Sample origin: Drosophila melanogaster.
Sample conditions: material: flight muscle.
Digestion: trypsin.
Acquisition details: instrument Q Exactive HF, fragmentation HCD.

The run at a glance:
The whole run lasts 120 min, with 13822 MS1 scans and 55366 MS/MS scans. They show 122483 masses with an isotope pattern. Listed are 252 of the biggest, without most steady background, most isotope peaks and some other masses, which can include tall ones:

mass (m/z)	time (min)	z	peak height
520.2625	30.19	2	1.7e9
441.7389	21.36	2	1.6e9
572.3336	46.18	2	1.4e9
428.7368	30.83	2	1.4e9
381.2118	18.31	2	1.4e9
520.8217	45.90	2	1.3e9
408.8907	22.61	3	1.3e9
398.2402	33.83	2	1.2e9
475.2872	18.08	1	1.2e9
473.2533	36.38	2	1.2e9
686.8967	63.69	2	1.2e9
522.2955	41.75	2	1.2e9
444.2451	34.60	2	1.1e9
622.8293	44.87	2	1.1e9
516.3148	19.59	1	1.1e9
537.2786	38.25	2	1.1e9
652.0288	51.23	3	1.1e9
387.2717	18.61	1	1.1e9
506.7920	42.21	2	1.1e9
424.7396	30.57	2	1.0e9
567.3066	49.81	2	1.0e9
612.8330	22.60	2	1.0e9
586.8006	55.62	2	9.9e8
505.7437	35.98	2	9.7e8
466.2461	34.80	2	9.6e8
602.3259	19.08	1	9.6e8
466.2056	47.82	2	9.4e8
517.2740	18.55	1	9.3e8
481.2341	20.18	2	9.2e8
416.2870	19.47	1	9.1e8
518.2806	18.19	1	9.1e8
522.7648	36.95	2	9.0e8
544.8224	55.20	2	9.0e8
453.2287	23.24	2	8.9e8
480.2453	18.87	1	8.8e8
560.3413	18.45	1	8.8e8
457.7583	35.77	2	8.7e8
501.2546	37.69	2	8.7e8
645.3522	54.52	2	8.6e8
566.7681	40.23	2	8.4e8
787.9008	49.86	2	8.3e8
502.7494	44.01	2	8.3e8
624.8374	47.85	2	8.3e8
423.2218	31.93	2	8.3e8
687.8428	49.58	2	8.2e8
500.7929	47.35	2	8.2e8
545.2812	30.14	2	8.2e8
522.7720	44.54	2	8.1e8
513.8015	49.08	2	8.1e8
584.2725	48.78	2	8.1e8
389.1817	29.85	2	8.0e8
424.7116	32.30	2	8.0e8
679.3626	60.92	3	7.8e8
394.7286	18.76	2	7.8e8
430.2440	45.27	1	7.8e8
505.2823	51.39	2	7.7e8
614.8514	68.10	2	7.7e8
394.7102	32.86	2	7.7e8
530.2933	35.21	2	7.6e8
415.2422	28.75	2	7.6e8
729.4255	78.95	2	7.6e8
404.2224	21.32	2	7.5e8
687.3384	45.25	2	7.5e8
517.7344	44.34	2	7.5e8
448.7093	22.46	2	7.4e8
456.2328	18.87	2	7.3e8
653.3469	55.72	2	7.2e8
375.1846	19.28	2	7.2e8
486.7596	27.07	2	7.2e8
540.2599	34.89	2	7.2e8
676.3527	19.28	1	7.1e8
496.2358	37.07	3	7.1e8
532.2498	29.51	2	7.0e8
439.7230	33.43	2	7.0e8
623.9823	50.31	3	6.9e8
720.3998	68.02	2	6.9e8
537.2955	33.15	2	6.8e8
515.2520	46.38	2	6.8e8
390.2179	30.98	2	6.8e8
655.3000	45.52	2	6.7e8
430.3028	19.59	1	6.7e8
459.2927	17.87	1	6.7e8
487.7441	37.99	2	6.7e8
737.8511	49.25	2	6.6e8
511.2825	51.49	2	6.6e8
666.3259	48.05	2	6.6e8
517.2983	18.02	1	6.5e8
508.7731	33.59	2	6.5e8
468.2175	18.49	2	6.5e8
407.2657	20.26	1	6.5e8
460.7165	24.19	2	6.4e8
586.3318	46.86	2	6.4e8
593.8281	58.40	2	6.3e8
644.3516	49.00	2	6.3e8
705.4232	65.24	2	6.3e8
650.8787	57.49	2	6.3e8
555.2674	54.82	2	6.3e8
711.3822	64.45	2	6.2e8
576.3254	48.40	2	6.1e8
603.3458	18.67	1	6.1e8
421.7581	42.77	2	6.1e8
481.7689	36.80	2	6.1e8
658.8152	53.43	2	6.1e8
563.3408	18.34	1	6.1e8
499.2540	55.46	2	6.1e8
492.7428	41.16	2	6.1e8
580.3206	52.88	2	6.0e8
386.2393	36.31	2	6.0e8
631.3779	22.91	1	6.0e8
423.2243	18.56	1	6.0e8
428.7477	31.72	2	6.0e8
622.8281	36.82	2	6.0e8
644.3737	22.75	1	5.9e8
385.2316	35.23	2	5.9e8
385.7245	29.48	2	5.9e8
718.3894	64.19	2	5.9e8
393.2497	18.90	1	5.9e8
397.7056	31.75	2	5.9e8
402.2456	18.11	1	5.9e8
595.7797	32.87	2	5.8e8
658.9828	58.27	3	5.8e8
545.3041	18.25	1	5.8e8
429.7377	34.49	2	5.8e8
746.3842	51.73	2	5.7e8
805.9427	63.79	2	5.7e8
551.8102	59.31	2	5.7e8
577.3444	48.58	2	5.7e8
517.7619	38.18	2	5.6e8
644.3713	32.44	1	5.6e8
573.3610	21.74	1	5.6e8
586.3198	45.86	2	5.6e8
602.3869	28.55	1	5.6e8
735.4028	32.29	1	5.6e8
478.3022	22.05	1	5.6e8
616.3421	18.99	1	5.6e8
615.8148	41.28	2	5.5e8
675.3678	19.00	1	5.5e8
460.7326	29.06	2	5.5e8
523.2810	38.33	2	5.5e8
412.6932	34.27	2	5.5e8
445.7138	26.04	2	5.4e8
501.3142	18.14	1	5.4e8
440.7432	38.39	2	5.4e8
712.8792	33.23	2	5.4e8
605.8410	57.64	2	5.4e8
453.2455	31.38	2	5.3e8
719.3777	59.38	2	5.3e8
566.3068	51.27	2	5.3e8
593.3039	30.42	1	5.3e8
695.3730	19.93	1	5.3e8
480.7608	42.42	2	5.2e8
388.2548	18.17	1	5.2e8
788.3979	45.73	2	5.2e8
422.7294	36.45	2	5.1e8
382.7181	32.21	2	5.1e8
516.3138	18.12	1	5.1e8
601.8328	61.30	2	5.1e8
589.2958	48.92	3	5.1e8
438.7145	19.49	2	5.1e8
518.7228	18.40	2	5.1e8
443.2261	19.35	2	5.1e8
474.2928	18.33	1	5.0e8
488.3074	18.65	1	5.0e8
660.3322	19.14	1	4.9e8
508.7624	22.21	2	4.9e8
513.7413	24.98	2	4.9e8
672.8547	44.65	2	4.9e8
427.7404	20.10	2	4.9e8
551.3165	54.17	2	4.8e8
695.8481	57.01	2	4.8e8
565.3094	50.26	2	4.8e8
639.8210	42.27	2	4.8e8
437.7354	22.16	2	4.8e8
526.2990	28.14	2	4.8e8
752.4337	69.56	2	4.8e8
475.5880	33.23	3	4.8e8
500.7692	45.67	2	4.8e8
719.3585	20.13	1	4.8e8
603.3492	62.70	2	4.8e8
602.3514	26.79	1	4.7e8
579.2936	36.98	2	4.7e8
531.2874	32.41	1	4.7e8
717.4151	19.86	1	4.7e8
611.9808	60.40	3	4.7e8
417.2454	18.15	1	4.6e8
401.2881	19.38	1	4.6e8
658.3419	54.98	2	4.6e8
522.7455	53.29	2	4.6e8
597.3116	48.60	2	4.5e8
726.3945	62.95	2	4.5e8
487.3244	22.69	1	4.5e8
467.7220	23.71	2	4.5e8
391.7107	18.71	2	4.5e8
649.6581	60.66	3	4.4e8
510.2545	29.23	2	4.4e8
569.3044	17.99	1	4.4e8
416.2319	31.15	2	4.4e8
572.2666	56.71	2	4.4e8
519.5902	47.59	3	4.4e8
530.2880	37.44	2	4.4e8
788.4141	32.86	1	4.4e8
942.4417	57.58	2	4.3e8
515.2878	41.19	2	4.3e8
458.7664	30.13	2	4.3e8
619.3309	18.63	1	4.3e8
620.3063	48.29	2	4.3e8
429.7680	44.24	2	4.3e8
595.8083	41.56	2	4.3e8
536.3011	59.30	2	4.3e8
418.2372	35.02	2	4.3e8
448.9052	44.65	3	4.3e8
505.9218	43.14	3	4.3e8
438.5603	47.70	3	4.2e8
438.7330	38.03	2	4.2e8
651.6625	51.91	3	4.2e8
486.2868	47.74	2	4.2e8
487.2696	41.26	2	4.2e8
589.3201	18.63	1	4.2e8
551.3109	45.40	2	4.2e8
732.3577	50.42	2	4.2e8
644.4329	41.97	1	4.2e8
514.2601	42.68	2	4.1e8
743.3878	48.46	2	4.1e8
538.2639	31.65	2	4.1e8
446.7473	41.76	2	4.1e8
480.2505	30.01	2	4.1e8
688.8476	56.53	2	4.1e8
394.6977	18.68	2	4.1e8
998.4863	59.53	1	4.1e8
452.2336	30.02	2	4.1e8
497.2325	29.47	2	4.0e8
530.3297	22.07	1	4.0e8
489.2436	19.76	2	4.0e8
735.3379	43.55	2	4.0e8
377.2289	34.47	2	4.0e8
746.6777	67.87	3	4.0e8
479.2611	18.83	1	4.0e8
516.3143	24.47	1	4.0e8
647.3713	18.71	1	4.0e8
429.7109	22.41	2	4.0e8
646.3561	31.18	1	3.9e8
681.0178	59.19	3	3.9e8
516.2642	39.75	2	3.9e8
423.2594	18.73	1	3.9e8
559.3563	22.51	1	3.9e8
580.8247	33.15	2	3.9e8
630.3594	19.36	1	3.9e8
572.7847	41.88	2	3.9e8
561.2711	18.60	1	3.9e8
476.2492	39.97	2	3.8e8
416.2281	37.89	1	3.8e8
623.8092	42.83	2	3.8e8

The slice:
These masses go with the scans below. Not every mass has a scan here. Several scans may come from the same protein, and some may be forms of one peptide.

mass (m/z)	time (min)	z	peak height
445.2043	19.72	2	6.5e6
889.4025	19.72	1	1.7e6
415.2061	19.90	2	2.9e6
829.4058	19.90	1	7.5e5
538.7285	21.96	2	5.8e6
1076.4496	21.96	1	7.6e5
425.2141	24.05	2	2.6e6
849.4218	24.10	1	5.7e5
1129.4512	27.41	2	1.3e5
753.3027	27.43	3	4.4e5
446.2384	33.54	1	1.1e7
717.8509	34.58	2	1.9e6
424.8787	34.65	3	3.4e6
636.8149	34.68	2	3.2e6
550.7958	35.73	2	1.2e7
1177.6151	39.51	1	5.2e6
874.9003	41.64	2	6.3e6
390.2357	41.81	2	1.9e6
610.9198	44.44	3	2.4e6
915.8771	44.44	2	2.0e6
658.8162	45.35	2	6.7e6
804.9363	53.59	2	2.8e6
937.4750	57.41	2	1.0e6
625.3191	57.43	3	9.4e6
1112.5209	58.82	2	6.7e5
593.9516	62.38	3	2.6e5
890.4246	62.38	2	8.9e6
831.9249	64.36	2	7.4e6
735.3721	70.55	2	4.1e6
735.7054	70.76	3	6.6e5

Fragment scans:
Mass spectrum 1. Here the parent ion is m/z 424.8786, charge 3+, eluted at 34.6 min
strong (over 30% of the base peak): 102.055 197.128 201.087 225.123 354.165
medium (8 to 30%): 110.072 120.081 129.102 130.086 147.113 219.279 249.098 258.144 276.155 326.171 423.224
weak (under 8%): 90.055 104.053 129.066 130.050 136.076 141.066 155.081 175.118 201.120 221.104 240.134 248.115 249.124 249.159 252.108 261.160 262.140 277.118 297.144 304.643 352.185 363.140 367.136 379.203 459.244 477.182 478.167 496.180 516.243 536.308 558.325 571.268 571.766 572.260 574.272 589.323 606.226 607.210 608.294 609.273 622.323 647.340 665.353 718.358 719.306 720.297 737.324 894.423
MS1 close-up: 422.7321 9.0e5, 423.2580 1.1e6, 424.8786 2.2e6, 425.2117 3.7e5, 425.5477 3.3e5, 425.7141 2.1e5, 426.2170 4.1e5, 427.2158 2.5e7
Peaks accounted for: y1 +K 147.113; y2 +E 276.155; y3 +F 423.224; y4 +I 536.308; y5 +E 665.353; y7 +ND 894.423; y8^2 +H 516.243; b5^2 304.643; b6 +E 737.324; y1-18 129.102; y1-17 130.086; y2-18 258.144; y5-18 647.340; y9-18^2 571.268; b2-17 225.123; b6-18 719.306; b6-17 720.297; int(HND) 367.136; int(HNDE) 496.180; imm. E 102.055; imm. H 110.072; imm. F 120.081
Peptide call: IQHNDEIFEK (confidence 99%)
Source protein: Limpet, isoform K (Lmpt, Q7KUQ6)

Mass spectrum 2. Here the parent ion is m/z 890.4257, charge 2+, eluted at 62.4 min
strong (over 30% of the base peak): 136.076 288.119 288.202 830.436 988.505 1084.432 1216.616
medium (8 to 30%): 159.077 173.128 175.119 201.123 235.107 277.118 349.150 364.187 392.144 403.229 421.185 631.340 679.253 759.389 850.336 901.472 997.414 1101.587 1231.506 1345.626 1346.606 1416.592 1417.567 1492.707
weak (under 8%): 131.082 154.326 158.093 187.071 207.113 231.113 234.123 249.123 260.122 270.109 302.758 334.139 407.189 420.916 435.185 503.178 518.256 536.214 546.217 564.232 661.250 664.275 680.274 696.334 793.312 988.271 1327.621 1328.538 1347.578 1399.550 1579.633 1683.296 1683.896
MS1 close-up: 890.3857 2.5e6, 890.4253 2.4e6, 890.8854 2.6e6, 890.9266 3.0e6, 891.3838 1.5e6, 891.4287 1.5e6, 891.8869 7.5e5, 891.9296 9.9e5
Peaks accounted for: y1 +R 175.119; y2 +L 288.202; y3 +D 403.229; y4 +D 518.256; y5 +L 631.340; y7 +AQ 830.436; y8 +A 901.472; y9 +S 988.505; y10 +I 1101.587; y11 +D 1216.616; b2 +TG 159.077; b3 +E 288.119; b4 +F 435.185; b5 +E 564.232; b6 +D 679.253; y1-17 158.093; b3-18 270.109; b5-18 546.217; b6-18 661.250; a2 131.082; a3 260.122; a4 407.189; int(GE) 187.071; int(EF-28) 249.123; int(EF) 277.118; int(GEF) 334.139; int(FED) 392.144
Peptide call: TGEFEDISAAQLDDLR (confidence 99%)
Source protein: Limpet, isoform K (Lmpt, Q7KUQ6)
Likely also present: SIYANFSFGEQDMDR/2 at m/z 890.38, with b2 201.123; b3 364.187; y3 421.185; y4 536.214; y5 664.275; b6 696.334; y6 793.312; y7 850.336; y9 1084.432; y10 1231.506; y12 1416.592

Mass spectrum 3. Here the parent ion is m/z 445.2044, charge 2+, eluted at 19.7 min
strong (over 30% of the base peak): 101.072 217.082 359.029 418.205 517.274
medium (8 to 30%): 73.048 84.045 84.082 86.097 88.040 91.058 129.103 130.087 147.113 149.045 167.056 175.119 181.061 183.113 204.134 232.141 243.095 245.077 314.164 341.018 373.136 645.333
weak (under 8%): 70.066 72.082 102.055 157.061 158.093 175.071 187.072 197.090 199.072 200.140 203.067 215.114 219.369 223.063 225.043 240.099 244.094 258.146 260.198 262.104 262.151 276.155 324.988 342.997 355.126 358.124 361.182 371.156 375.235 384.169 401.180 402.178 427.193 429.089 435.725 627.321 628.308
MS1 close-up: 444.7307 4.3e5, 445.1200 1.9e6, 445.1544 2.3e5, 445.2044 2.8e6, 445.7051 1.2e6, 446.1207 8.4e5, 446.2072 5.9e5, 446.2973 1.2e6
Peaks accounted for: y1 +R 175.119; y2 +G 232.141; y3 +E 361.182; y4 +G 418.205; y5 +V 517.274; y6 +Q 645.333; b2 +DE 245.077; b3 +Q 373.136; y1-17 158.093; y2-17 215.114; y4-17 401.180; y6-18 627.321; y6-17 628.308; y6-18^2 314.164; b3-18 355.126; a1 88.040; a2 217.082; int(GEG) 244.094; imm. V 72.082; imm. E-18 84.045; imm. Q 101.072; imm. E 102.055
Peptide call: DEQVGEGR (confidence 99%)
Source protein: Limpet, isoform K (Lmpt, Q7KUQ6)

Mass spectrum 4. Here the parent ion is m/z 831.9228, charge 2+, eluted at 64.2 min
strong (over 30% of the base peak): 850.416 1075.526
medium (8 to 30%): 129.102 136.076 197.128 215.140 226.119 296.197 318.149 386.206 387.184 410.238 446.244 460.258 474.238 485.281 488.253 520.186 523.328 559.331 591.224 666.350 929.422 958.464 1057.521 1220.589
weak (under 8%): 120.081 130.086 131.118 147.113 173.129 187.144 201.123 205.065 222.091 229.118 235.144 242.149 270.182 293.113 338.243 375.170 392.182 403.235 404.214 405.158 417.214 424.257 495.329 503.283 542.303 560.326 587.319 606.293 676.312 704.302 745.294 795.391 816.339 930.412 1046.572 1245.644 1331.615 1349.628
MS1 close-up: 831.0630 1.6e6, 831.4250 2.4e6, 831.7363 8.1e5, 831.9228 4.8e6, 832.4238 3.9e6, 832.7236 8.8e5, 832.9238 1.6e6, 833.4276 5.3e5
Peaks accounted for: y1 +K 147.113; y3 +QE 404.214; y4 +V 503.283; y5 +Y 666.350; y6 +E 795.391; y7 +Y 958.464; y8 +V 1057.521; y9 +Y 1220.589; y10 +E 1349.628; b2 +LT 215.140; y1-18 129.102; y1-17 130.086; y3-18 386.206; y3-17 387.184; y10-18 1331.615; b2-18 197.128; b3-18 296.197; a2 187.144; int(VEY) 392.182; imm. Y 136.076
Peptide call: LTVEYVYEYVQEK (confidence 90%)
Source protein: Limpet, isoform K (Lmpt, Q7KUQ6)
Likely also present: VGLM(+15.99)GIPQPFC(+57.02)DAIK/2 at m/z 831.42, with b3 270.182; b5 474.238; y5 606.293; y7 850.416; y9 1075.526

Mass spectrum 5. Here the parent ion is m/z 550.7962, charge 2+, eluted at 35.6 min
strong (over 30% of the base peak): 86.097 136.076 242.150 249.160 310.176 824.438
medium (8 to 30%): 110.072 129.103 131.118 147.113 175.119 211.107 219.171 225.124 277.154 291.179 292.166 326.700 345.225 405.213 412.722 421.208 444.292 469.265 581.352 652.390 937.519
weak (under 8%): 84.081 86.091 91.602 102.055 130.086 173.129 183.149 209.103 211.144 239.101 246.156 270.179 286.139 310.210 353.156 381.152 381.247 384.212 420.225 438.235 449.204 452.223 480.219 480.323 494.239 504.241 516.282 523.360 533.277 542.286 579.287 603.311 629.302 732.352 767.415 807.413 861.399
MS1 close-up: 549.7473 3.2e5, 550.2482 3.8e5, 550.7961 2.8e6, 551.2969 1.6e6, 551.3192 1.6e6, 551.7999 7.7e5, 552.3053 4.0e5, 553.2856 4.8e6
Peaks accounted for: y1 +R 175.119; y2 +A 246.156; y3 +V 345.225; y4 +V 444.292; y5 +H 581.352; y5^2 291.179; y6 +A 652.390; y6^2 326.700; y7 +D 767.415; y7^2 384.212; y8 +G 824.438; y8^2 412.722; y9 +L 937.519; y9^2 469.265; b2 +YL 277.154; b4 +GD 449.204; y8-17 807.413; a2 249.160; a4 421.208; precursor-17^2 542.286; int(AH) 209.103; int(VVA) 270.179; int(LGD) 286.139; int(GDAH) 381.152; imm. L/I 86.097; imm. H 110.072; imm. Y 136.076
Peptide call: YLGDAHVVAR (confidence 99%)
Source protein: Limpet, isoform K (Lmpt, Q7KUQ6)

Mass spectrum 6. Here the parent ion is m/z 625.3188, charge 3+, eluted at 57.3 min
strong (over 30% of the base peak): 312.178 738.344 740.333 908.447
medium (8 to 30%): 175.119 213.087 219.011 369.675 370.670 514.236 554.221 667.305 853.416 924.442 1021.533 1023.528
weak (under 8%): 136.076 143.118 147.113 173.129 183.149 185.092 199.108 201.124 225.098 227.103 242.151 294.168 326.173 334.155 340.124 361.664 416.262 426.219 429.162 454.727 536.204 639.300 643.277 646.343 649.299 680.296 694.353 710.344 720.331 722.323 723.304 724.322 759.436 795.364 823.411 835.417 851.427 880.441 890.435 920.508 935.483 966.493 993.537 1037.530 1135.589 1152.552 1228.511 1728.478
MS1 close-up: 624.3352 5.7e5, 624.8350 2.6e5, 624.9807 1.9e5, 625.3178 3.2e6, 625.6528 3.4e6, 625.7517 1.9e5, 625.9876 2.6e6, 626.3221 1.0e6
Peaks accounted for: y1 +R 175.119; y2 +H 312.178; y4 +SD 514.236; y5 +E 643.277; y6 +P 740.333; y6^2 370.670; y7 +I 853.416; y8 +L 966.493; y9 +G 1023.528; b2 +HS 225.098; b3 +D 340.124; b5 +VD 554.221; b6 +I 667.305; b6^2 334.155; b7 +A 738.344; b7^2 369.675; b8 +L 851.427; b8^2 426.219; b9 +G 908.447; b9^2 454.727; b10 +L 1021.533; y2-18 294.168; y6-18 722.323; y6-17 723.304; y6-18^2 361.664; b6-18 649.299; b7-18 720.331; b9-18 890.435; a7 710.344; a10 993.537; int(PE-28) 199.108; int(PE) 227.103; int(ALG) 242.151; int(PESD) 429.162
Peptide call: HSDVDIALGLIPESDHR (confidence 99%)
Source protein: Limpet, isoform K (Lmpt, Q7KUQ6)

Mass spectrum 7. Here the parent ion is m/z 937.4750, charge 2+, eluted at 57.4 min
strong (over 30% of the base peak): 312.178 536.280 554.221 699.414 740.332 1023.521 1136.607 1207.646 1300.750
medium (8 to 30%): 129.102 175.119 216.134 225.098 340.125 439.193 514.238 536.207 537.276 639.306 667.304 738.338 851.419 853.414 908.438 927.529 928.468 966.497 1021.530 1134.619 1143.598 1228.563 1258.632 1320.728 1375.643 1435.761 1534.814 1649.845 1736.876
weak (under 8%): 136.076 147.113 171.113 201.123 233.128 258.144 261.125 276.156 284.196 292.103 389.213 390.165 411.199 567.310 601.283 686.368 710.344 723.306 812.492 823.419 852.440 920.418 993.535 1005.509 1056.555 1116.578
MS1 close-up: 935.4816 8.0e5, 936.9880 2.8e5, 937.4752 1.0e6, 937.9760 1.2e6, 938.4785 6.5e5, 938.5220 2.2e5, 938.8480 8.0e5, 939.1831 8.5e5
The same neutral mass as scan 6, at another charge and at about the same time. The peaks in common include scan 6's b10, y1, y2, y4, y6, y7, y8 and y9.
Peaks accounted for: y1 +R 175.119; y2 +H 312.178; y4 +SD 514.238; y6 +PE 740.332; y7 +I 853.414; y8 +L 966.497; y9 +G 1023.521; y10 +L 1136.607; y11 +A 1207.646; y12 +I 1320.728; y13 +D 1435.761; y14 +V 1534.814; y15 +D 1649.845; y16 +S 1736.876; b2 +HS 225.098; b3 +D 340.125; b4 +V 439.193; b5 +D 554.221; b6 +I 667.304; b7 +A 738.338; b8 +L 851.419; b9 +G 908.438; b10 +L 1021.530; b11 +I 1134.619; y6-17 723.306; y9-18 1005.509; b5-18 536.207; a4 411.199; a6 639.306; a7 710.344; a10 993.535; precursor-18^2 928.468; int(LG) 171.113; int(LGL) 284.196
Peptide call: HSDVDIALGLIPESDHR (confidence 99%)
Source protein: Limpet, isoform K (Lmpt, Q7KUQ6)

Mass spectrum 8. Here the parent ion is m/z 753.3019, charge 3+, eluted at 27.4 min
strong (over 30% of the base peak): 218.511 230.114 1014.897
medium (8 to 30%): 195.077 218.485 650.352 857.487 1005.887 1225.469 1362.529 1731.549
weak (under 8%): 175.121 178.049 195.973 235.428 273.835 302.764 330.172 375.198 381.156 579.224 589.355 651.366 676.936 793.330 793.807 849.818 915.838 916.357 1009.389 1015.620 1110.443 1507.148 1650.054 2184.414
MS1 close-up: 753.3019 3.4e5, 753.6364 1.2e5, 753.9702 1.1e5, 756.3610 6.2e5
Peaks accounted for: y1 +R 175.121; y3 +AE 375.198; y6 +C(+57.02)EE 793.330; y8 +SE 1009.389; y9 +T 1110.443; y10 +D 1225.469; y11 +H 1362.529; y13^2 +SH 793.807; y15^2 +DE 915.838; y17^2 +PT 1014.897; y17^3 676.936; b2 +TQ 230.114; y14-17^2 849.818; y17-18^2 1005.887
Peptide call: TQPTDESHHDTSEC(+57.02)EEAER (confidence 99%)
Source protein: Limpet, isoform K (Lmpt, Q7KUQ6)

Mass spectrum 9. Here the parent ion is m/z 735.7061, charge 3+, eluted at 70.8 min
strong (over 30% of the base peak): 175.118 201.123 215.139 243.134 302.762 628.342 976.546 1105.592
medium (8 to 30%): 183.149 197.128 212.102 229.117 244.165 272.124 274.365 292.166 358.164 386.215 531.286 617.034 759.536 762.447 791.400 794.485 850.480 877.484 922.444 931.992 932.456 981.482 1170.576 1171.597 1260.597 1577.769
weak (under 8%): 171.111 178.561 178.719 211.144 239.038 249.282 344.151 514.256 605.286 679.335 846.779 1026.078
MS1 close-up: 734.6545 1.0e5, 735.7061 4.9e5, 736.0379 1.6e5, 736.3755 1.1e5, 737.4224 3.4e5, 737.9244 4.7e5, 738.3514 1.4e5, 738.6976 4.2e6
Peaks accounted for: y2 +PK 244.165; y6 762.447; y7 +D 877.484; y8 +V 976.546; y9 +E 1105.592; y13 1577.769; y17^2 981.482; b2 +LE 243.134; b5 +VGD 514.256; a2 215.139; int(EV-28) 201.123; int(EV) 229.117; int(VGD) 272.124; int(YK) 292.166; int(DLE) 358.164
Peptide call: LEVGDLEDDIEVDLNYKPK via the M+1 peak (confidence 90%)
Source protein: Limpet, isoform K (Lmpt, Q7KUQ6)

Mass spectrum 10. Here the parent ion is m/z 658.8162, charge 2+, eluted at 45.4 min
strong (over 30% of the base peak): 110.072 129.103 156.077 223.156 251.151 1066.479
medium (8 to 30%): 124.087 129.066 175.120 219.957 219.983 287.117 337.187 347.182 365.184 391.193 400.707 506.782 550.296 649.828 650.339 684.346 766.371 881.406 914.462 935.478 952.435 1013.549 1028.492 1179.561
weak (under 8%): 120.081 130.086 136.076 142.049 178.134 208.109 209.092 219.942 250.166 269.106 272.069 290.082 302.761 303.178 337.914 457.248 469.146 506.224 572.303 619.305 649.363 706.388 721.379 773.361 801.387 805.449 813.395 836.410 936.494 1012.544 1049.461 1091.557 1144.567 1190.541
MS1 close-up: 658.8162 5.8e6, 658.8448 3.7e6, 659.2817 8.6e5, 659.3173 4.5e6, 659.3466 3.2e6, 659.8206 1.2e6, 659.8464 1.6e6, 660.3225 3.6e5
Peaks accounted for: y1 +R 175.120; y3 +SE 391.193; y4 +D 506.224; y5 +L 619.305; y6 +F 766.371; y7 +D 881.406; y8 +A 952.435; y9 +N 1066.479; y10 +L 1179.561; b2 +HL 251.151; y9-17 1049.461; b3-18 347.182; a2 223.156; imm. H 110.072; imm. F 120.081
Peptide call: HLNADFLDSER (confidence 99%)
Source protein: Limpet, isoform K (Lmpt, Q7KUQ6)

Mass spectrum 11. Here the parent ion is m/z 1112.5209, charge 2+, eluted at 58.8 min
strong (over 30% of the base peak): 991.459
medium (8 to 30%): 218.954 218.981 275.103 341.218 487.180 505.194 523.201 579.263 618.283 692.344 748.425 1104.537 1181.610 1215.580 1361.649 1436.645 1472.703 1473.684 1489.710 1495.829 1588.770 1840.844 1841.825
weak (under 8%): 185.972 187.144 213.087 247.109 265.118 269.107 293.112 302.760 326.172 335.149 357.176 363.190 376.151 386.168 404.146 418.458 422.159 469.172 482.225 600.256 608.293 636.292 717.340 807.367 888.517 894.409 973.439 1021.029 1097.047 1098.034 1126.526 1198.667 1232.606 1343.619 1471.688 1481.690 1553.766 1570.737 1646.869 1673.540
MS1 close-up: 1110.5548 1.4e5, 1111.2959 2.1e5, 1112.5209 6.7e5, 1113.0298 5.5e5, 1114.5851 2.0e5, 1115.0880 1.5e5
Peaks accounted for: y3 +SEK 363.190; y5 +SE 579.263; y6 +L 692.344; y7 +D 807.367; y8 +S 894.409; y9 +P 991.459; y10 +L 1104.537; y11 +Q 1232.606; y12 +E 1361.649; y13 +Q 1489.710; y14 +V 1588.770; b2 +EY 293.112; b3 +E 422.159; b4 +T 523.201; b5 +I 636.292; y9-18 973.439; y11-17^2 608.293; y12-18 1343.619; y13-18 1471.688; y13-17 1472.703; y14-18 1570.737; b2-18 275.103; b3-18 404.146; b4-18 505.194; b5-18 618.283; b6-18 717.340; b10-18 1215.580; a2 265.118; int(IVQ) 341.218; int(VQE) 357.176; int(QEQ) 386.168
Peptide call: EYETIVQEQLPSDLSESEK (confidence 90%)
Source protein: Limpet, isoform K (Lmpt, Q7KUQ6)

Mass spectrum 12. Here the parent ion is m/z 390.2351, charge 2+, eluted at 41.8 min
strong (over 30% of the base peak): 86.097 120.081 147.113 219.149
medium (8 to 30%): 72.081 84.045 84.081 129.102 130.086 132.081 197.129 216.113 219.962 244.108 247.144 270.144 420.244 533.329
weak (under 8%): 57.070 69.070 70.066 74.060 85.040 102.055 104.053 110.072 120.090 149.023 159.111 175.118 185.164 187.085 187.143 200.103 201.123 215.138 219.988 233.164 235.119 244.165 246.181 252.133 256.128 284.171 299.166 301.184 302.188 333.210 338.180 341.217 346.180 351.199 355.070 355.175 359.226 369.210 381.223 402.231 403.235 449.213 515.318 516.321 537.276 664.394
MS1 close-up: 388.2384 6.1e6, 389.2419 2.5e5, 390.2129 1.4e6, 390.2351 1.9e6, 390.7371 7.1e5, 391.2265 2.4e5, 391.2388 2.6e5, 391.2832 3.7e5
Peaks accounted for: y1 +K 147.113; y2 +V 246.181; y3 +S 333.210; y4 +S 420.244; y5 +L 533.329; b2 +FV 247.144; y1-18 129.102; y1-17 130.086; y4-18 402.231; y5-18 515.318; a2 219.149; int(LS) 201.123; imm. V 72.081; imm. K-17 84.081; imm. L/I 86.097; imm. F 120.081
Peptide call: FVLSSVK (confidence 98%)
Source protein: FI20725p1 (CG15293-RA, I7CDY4)

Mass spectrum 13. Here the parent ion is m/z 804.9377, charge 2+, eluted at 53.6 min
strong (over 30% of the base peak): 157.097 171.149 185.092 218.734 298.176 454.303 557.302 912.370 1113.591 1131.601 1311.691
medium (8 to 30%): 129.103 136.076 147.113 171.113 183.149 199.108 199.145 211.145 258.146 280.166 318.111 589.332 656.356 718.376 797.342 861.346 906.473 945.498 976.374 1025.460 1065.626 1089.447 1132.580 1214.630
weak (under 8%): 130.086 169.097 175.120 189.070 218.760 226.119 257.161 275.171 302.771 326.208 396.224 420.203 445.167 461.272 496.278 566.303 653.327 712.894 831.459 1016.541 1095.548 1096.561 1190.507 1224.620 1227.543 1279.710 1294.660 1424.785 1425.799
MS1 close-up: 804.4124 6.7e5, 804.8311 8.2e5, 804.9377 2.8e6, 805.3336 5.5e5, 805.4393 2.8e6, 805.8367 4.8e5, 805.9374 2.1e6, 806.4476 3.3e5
Peaks accounted for: y1 +K 147.113; y2 +Q 275.171; y4 +SV 461.272; y5 +Q 589.332; y6 +E 718.376; y7 +L 831.459; y8 +N 945.498; y9 +A 1016.541; y10 +P 1113.591; y10^2 557.302; y11 +T 1214.630; y12 +P 1311.691; y12^2 656.356; y13 +L 1424.785; y13^2 712.894; b2 +SP 185.092; b3 +L 298.176; b5 +PT 496.278; y1-18 129.103; y1-17 130.086; y2-18 257.161; y2-17 258.146; y10-17 1096.561; y12-17 1294.660; b3-18 280.166; a2 157.097; int(PA) 169.097; int(PT-28) 171.113; int(PL-28) 183.149; int(PT) 199.108; int(PL) 211.145; int(PANL) 396.224; int(PANLEQ) 653.327; y13 iso1 1425.799
Peptide call: SPLPTPANLEQSVQK (confidence 99%)
Source protein: Limpet, isoform K (Lmpt, Q7KUQ6)
Likely also present: MGETTIDM(+15.99)MYGGMR/2 at m/z 804.83, with y1 175.120; b2 189.070; b3 318.111; y4 420.203; y7 861.346; y8 976.374; y10 1190.507

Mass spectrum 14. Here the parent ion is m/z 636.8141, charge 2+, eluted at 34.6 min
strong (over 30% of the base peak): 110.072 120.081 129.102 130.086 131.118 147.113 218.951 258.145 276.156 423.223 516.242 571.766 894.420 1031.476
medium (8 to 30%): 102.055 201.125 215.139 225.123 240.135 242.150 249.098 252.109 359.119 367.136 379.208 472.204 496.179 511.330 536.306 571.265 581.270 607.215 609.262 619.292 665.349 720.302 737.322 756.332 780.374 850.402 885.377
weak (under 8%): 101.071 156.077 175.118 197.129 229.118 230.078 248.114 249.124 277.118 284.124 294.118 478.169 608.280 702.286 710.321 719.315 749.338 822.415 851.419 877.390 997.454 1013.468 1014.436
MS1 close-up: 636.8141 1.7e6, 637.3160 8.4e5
Same neutral mass as scan 1, at another charge and at about the same time. Recurring here: that scan's b6, y1, y2, y3, y4, y5, y7 and y8^2.
Peaks accounted for: y1 +K 147.113; y2 +E 276.156; y3 +F 423.223; y4 +I 536.306; y5 +E 665.349; y6 +D 780.374; y7 +N 894.420; y8 +H 1031.476; y8^2 516.242; b2 +IQ 242.150; b3 +H 379.208; b5 +ND 608.280; b6 +E 737.322; b7 +I 850.402; y1-18 129.102; y1-17 130.086; y2-18 258.145; y7-17 877.390; y8-18 1013.468; y9-18^2 571.265; y9-17^2 571.766; b2-17 225.123; b6-18 719.315; b6-17 720.302; int(ND) 230.078; int(FE-28) 249.124; int(HN) 252.109; int(FE) 277.118; int(NDE) 359.119; int(HND) 367.136; int(NDEI) 472.204; int(HNDE) 496.179; imm. Q 101.071; imm. E 102.055; imm. H 110.072; imm. F 120.081
Peptide call: IQHNDEIFEK (confidence 99%)
Source protein: Limpet, isoform K (Lmpt, Q7KUQ6)

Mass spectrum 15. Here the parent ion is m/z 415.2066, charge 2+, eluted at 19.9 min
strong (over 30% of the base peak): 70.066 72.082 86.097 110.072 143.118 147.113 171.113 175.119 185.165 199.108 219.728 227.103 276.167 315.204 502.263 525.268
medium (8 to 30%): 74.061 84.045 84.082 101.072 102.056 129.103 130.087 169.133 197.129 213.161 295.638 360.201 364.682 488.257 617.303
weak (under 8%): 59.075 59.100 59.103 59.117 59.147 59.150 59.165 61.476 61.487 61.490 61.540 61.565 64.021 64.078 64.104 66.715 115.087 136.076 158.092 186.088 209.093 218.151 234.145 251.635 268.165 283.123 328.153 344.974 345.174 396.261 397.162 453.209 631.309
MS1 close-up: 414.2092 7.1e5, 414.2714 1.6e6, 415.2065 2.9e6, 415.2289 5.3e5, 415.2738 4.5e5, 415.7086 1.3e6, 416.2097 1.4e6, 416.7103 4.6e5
Peaks accounted for: y1 +R 175.119; y2 +T 276.167; y4 +PE 502.263; y4^2 251.635; y5 +E 631.309; y6^2 +P 364.682; b2 +TP 199.108; b3 +E 328.153; y1-17 158.092; a1 74.061; a2 171.113; imm. P 70.066; imm. E-18 84.045; imm. E 102.056
Peptide call: TPEPETR (confidence 99%)
Source protein: Limpet, isoform K (Lmpt, Q7KUQ6)

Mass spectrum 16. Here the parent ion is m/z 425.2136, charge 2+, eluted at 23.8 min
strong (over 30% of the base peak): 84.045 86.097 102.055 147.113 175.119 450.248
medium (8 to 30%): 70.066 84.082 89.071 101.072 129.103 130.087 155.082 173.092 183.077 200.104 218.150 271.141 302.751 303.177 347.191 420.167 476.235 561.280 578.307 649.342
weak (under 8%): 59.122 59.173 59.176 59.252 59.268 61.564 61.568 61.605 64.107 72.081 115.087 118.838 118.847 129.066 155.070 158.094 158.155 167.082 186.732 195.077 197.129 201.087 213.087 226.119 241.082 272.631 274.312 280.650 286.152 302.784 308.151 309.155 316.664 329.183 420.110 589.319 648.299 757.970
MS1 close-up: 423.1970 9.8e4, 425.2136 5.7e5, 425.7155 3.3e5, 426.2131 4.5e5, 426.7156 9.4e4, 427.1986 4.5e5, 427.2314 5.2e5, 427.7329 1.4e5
Peaks accounted for: y1 +R 175.119; y2 +Q 303.177; y3 +F 450.248; y4 +Q 578.307; y5 +A 649.342; b2 +EA 201.087; y1-17 158.094; y2-17 286.152; y4-17 561.280; y5-17^2 316.664; b2-18 183.077; a1 102.055; a2 173.092; int(AAQ) 271.141; imm. E-18 84.045; imm. Q 101.072
Peptide call: EAAQFQR (confidence 99%)
Source protein: Limpet, isoform K (Lmpt, Q7KUQ6)

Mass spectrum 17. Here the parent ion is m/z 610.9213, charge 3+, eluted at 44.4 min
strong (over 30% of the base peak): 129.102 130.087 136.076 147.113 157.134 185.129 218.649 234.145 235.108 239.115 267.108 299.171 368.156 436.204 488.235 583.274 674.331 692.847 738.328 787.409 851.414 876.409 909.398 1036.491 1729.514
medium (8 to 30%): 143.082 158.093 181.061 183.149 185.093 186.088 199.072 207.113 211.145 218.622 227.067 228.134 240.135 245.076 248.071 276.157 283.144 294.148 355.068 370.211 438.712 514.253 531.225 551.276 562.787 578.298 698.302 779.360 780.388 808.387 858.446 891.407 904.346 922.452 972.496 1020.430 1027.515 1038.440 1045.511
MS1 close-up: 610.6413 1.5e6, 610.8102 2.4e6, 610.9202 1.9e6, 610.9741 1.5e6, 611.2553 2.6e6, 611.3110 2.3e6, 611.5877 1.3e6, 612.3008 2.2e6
Peaks accounted for: y1 +K 147.113; y2 +S 234.145; y4 +SD 436.204; y5 +F 583.274; y6 +D 698.302; y8 +PN 909.398; y9 +E 1038.440; b2 +ED 245.076; y1-18 129.102; y1-17 130.087; y9-18 1020.430; b2-18 227.067; b7-18 904.346; int(THE) 368.156; int(YTHE) 531.225; imm. Y 136.076
Peptide call: EDFYTHEPNDFSDSK (confidence 99%)
Source protein: Limpet, isoform K (Lmpt, Q7KUQ6)
Likely also present: ALNALC(+57.02)NGLM(+15.99)K/2 at m/z 610.81, with b2 185.129; y2 294.148; b3 299.171; b4 370.211; y5 578.298; y6 738.328; y7 851.414; y8 922.452; y9 1036.491

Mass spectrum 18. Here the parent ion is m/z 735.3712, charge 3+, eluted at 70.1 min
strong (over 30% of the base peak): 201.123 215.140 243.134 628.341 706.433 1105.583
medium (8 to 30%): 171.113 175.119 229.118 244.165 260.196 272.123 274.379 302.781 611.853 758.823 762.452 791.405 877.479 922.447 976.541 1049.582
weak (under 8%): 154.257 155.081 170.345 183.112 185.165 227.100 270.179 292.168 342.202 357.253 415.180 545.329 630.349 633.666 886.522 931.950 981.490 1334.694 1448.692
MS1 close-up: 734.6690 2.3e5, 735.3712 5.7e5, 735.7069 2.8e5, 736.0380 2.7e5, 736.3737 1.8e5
Peaks accounted for: y2 +PK 244.165; y6 762.452; y7 +D 877.479; y8 +V 976.541; y9 +E 1105.583; y16^2 931.950; y17^2 +V 981.490; b2 +LE 243.134; b3 +V 342.202; a2 215.140; int(EV-28) 201.123; int(EV) 229.118; int(VGD) 272.123; int(GDLE) 415.180
Peptide call: LEVGDLEDDIEVDLNYKPK (confidence 90%)
Source protein: Limpet, isoform K (Lmpt, Q7KUQ6)

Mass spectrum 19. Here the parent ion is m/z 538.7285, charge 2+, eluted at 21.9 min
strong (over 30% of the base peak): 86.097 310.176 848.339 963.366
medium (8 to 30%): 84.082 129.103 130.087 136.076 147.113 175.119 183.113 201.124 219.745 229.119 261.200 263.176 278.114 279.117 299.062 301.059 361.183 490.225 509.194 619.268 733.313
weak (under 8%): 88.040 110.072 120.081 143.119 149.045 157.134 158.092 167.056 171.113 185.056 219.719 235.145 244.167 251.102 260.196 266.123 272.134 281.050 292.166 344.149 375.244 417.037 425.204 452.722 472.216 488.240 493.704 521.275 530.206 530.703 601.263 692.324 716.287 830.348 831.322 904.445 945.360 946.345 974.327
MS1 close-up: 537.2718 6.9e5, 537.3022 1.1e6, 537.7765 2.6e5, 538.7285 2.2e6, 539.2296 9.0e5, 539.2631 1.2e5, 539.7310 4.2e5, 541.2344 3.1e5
Peaks accounted for: y1 +R 175.119; y3 +GE 361.183; y4 +E 490.225; y5 +E 619.268; y6 +N 733.313; y7 +D 848.339; y8 +D 963.366; b2 +LD 229.119; b3 +D 344.149; y1-17 158.092; y4-18 472.216; y5-18 601.263; y8-18 945.360; y8-17 946.345; a2 201.124; imm. L/I 86.097; imm. D 88.040
Peptide call: LDDNEEGER (confidence 99%)
Source protein: Limpet, isoform K (Lmpt, Q7KUQ6)

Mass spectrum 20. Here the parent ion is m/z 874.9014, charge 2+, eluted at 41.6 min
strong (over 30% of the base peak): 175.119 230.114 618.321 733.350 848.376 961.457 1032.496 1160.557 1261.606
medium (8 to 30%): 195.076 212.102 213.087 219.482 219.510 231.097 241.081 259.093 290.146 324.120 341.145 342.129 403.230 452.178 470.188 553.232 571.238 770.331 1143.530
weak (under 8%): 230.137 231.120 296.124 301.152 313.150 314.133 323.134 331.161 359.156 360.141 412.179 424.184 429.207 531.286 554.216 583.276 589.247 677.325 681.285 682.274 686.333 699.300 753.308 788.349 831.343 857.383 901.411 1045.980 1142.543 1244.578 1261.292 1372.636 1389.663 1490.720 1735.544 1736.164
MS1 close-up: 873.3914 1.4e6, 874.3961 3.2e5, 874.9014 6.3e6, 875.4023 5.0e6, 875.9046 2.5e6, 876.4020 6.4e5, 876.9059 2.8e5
Peaks accounted for: y1 +R 175.119; y2 +D 290.146; y3 +L 403.230; y4 +Q 531.286; y5 +S 618.321; y6 +D 733.350; y7 +D 848.376; y8 +I 961.457; y9 +A 1032.496; y10 +Q 1160.557; y11 +T 1261.606; y12 +Q 1389.663; y13 +T 1490.720; b2 +EE 259.093; b3 +T 360.141; b5 +QT 589.247; b7 +QA 788.349; y7-17 831.343; y10-18 1142.543; y10-17 1143.530; y11-17 1244.578; y12-17 1372.636; y12-18^2 686.333; b2-18 241.081; b3-18 342.129; b4-18 470.188; b5-18 571.238; b6-18 699.300; b7-18 770.331; a2 231.097; int(TQ-18) 212.102; int(TQ) 230.114; int(TQA) 301.152; int(TQT-18) 313.150; int(TQT) 331.161; int(ETQ-18) 341.145; int(ETQ) 359.156; int(QTQA) 429.207
Peptide call: EETQTQAIDDSQLDR (confidence 99%)
Source protein: Limpet, isoform K (Lmpt, Q7KUQ6)

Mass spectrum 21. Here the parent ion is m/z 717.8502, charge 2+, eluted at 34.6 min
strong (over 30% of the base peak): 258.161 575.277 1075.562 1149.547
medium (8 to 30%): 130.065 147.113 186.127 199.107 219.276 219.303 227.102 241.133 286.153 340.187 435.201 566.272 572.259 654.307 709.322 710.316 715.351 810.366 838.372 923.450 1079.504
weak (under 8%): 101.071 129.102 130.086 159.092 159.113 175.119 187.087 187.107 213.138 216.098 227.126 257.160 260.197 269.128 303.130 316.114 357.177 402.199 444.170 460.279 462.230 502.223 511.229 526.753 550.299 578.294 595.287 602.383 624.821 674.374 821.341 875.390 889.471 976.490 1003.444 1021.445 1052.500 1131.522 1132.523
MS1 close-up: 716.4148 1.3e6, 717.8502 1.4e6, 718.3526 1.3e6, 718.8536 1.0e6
Peaks accounted for: y1 +K 147.113; y3 +C(+57.02)Q 435.201; y4 +H 572.259; y5 +H 709.322; y6 +T 810.366; y7 +I 923.450; y7^2 462.230; y8 +E 1052.500; y8^2 526.753; y9 +P 1149.547; y9^2 575.277; b2 +WV 286.153; y1-18 129.102; y1-17 130.086; y2-18 257.160; y9-18 1131.522; y9-17 1132.523; y9-18^2 566.272; a2 258.161; int(PE-28) 199.107; int(PE) 227.102; int(PEI) 340.187; int(PEITH) 578.294; int(PEITHH) 715.351; imm. Q 101.071; imm. W 159.092
Peptide call: WVPEITHHC(+57.02)QK (confidence 99%)
Source protein: Cdc42 homolog (Cdc42, P40793)

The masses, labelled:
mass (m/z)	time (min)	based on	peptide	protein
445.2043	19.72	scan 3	DEQVGEGR	Lmpt
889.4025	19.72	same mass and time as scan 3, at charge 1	DEQVGEGR	Lmpt
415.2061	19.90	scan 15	TPEPETR	Lmpt
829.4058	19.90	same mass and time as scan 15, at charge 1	TPEPETR	Lmpt
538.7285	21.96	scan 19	LDDNEEGER	Lmpt
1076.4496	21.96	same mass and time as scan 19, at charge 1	LDDNEEGER	Lmpt
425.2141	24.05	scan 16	EAAQFQR	Lmpt
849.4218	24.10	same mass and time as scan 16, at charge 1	EAAQFQR	Lmpt
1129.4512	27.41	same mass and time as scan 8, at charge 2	TQPTDESHHDTSEC(+57.02)EEAER	Lmpt
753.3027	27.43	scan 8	TQPTDESHHDTSEC(+57.02)EEAER	Lmpt
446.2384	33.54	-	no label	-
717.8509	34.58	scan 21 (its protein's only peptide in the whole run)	WVPEITHHC(+57.02)QK	Cdc42 (rests on one peptide)
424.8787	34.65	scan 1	IQHNDEIFEK	Lmpt
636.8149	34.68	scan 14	IQHNDEIFEK	Lmpt
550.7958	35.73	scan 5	YLGDAHVVAR	Lmpt
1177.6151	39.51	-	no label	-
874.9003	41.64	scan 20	EETQTQAIDDSQLDR	Lmpt
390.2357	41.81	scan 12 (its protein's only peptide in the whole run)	FVLSSVK	FI20725p1 (I7CDY4) (rests on one peptide)
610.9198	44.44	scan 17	EDFYTHEPNDFSDSK	Lmpt
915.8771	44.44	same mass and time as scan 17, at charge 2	EDFYTHEPNDFSDSK	Lmpt
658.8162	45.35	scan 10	HLNADFLDSER	Lmpt
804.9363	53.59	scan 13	SPLPTPANLEQSVQK	Lmpt
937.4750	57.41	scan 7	HSDVDIALGLIPESDHR	Lmpt
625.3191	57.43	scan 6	HSDVDIALGLIPESDHR	Lmpt
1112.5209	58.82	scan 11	EYETIVQEQLPSDLSESEK	Lmpt
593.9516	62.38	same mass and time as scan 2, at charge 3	TGEFEDISAAQLDDLR	Lmpt
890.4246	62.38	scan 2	TGEFEDISAAQLDDLR	Lmpt
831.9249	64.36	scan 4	LTVEYVYEYVQEK	Lmpt
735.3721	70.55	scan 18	LEVGDLEDDIEVDLNYKPK	Lmpt
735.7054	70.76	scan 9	LEVGDLEDDIEVDLNYKPK via the M+1 peak	Lmpt

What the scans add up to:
- Scans 1, 2, 3, 4, 5, 6, 7, 8, 9, 10, 11, 13, 14, 15, 16, 17, 18, 19 and 20: 16 peptides of Limpet, isoform K (Lmpt, Q7KUQ6). These scans cover residues 1026-1035, 1110-1124, 1146-1173, 1312-1318, 1366-1381, 1439-1449, 1507-1521, 1603-1621, 1685-1703, 1731-1747, 1753-1762, 1777-1795, 1806-1814 and 2049-2063 of its 2147 residues.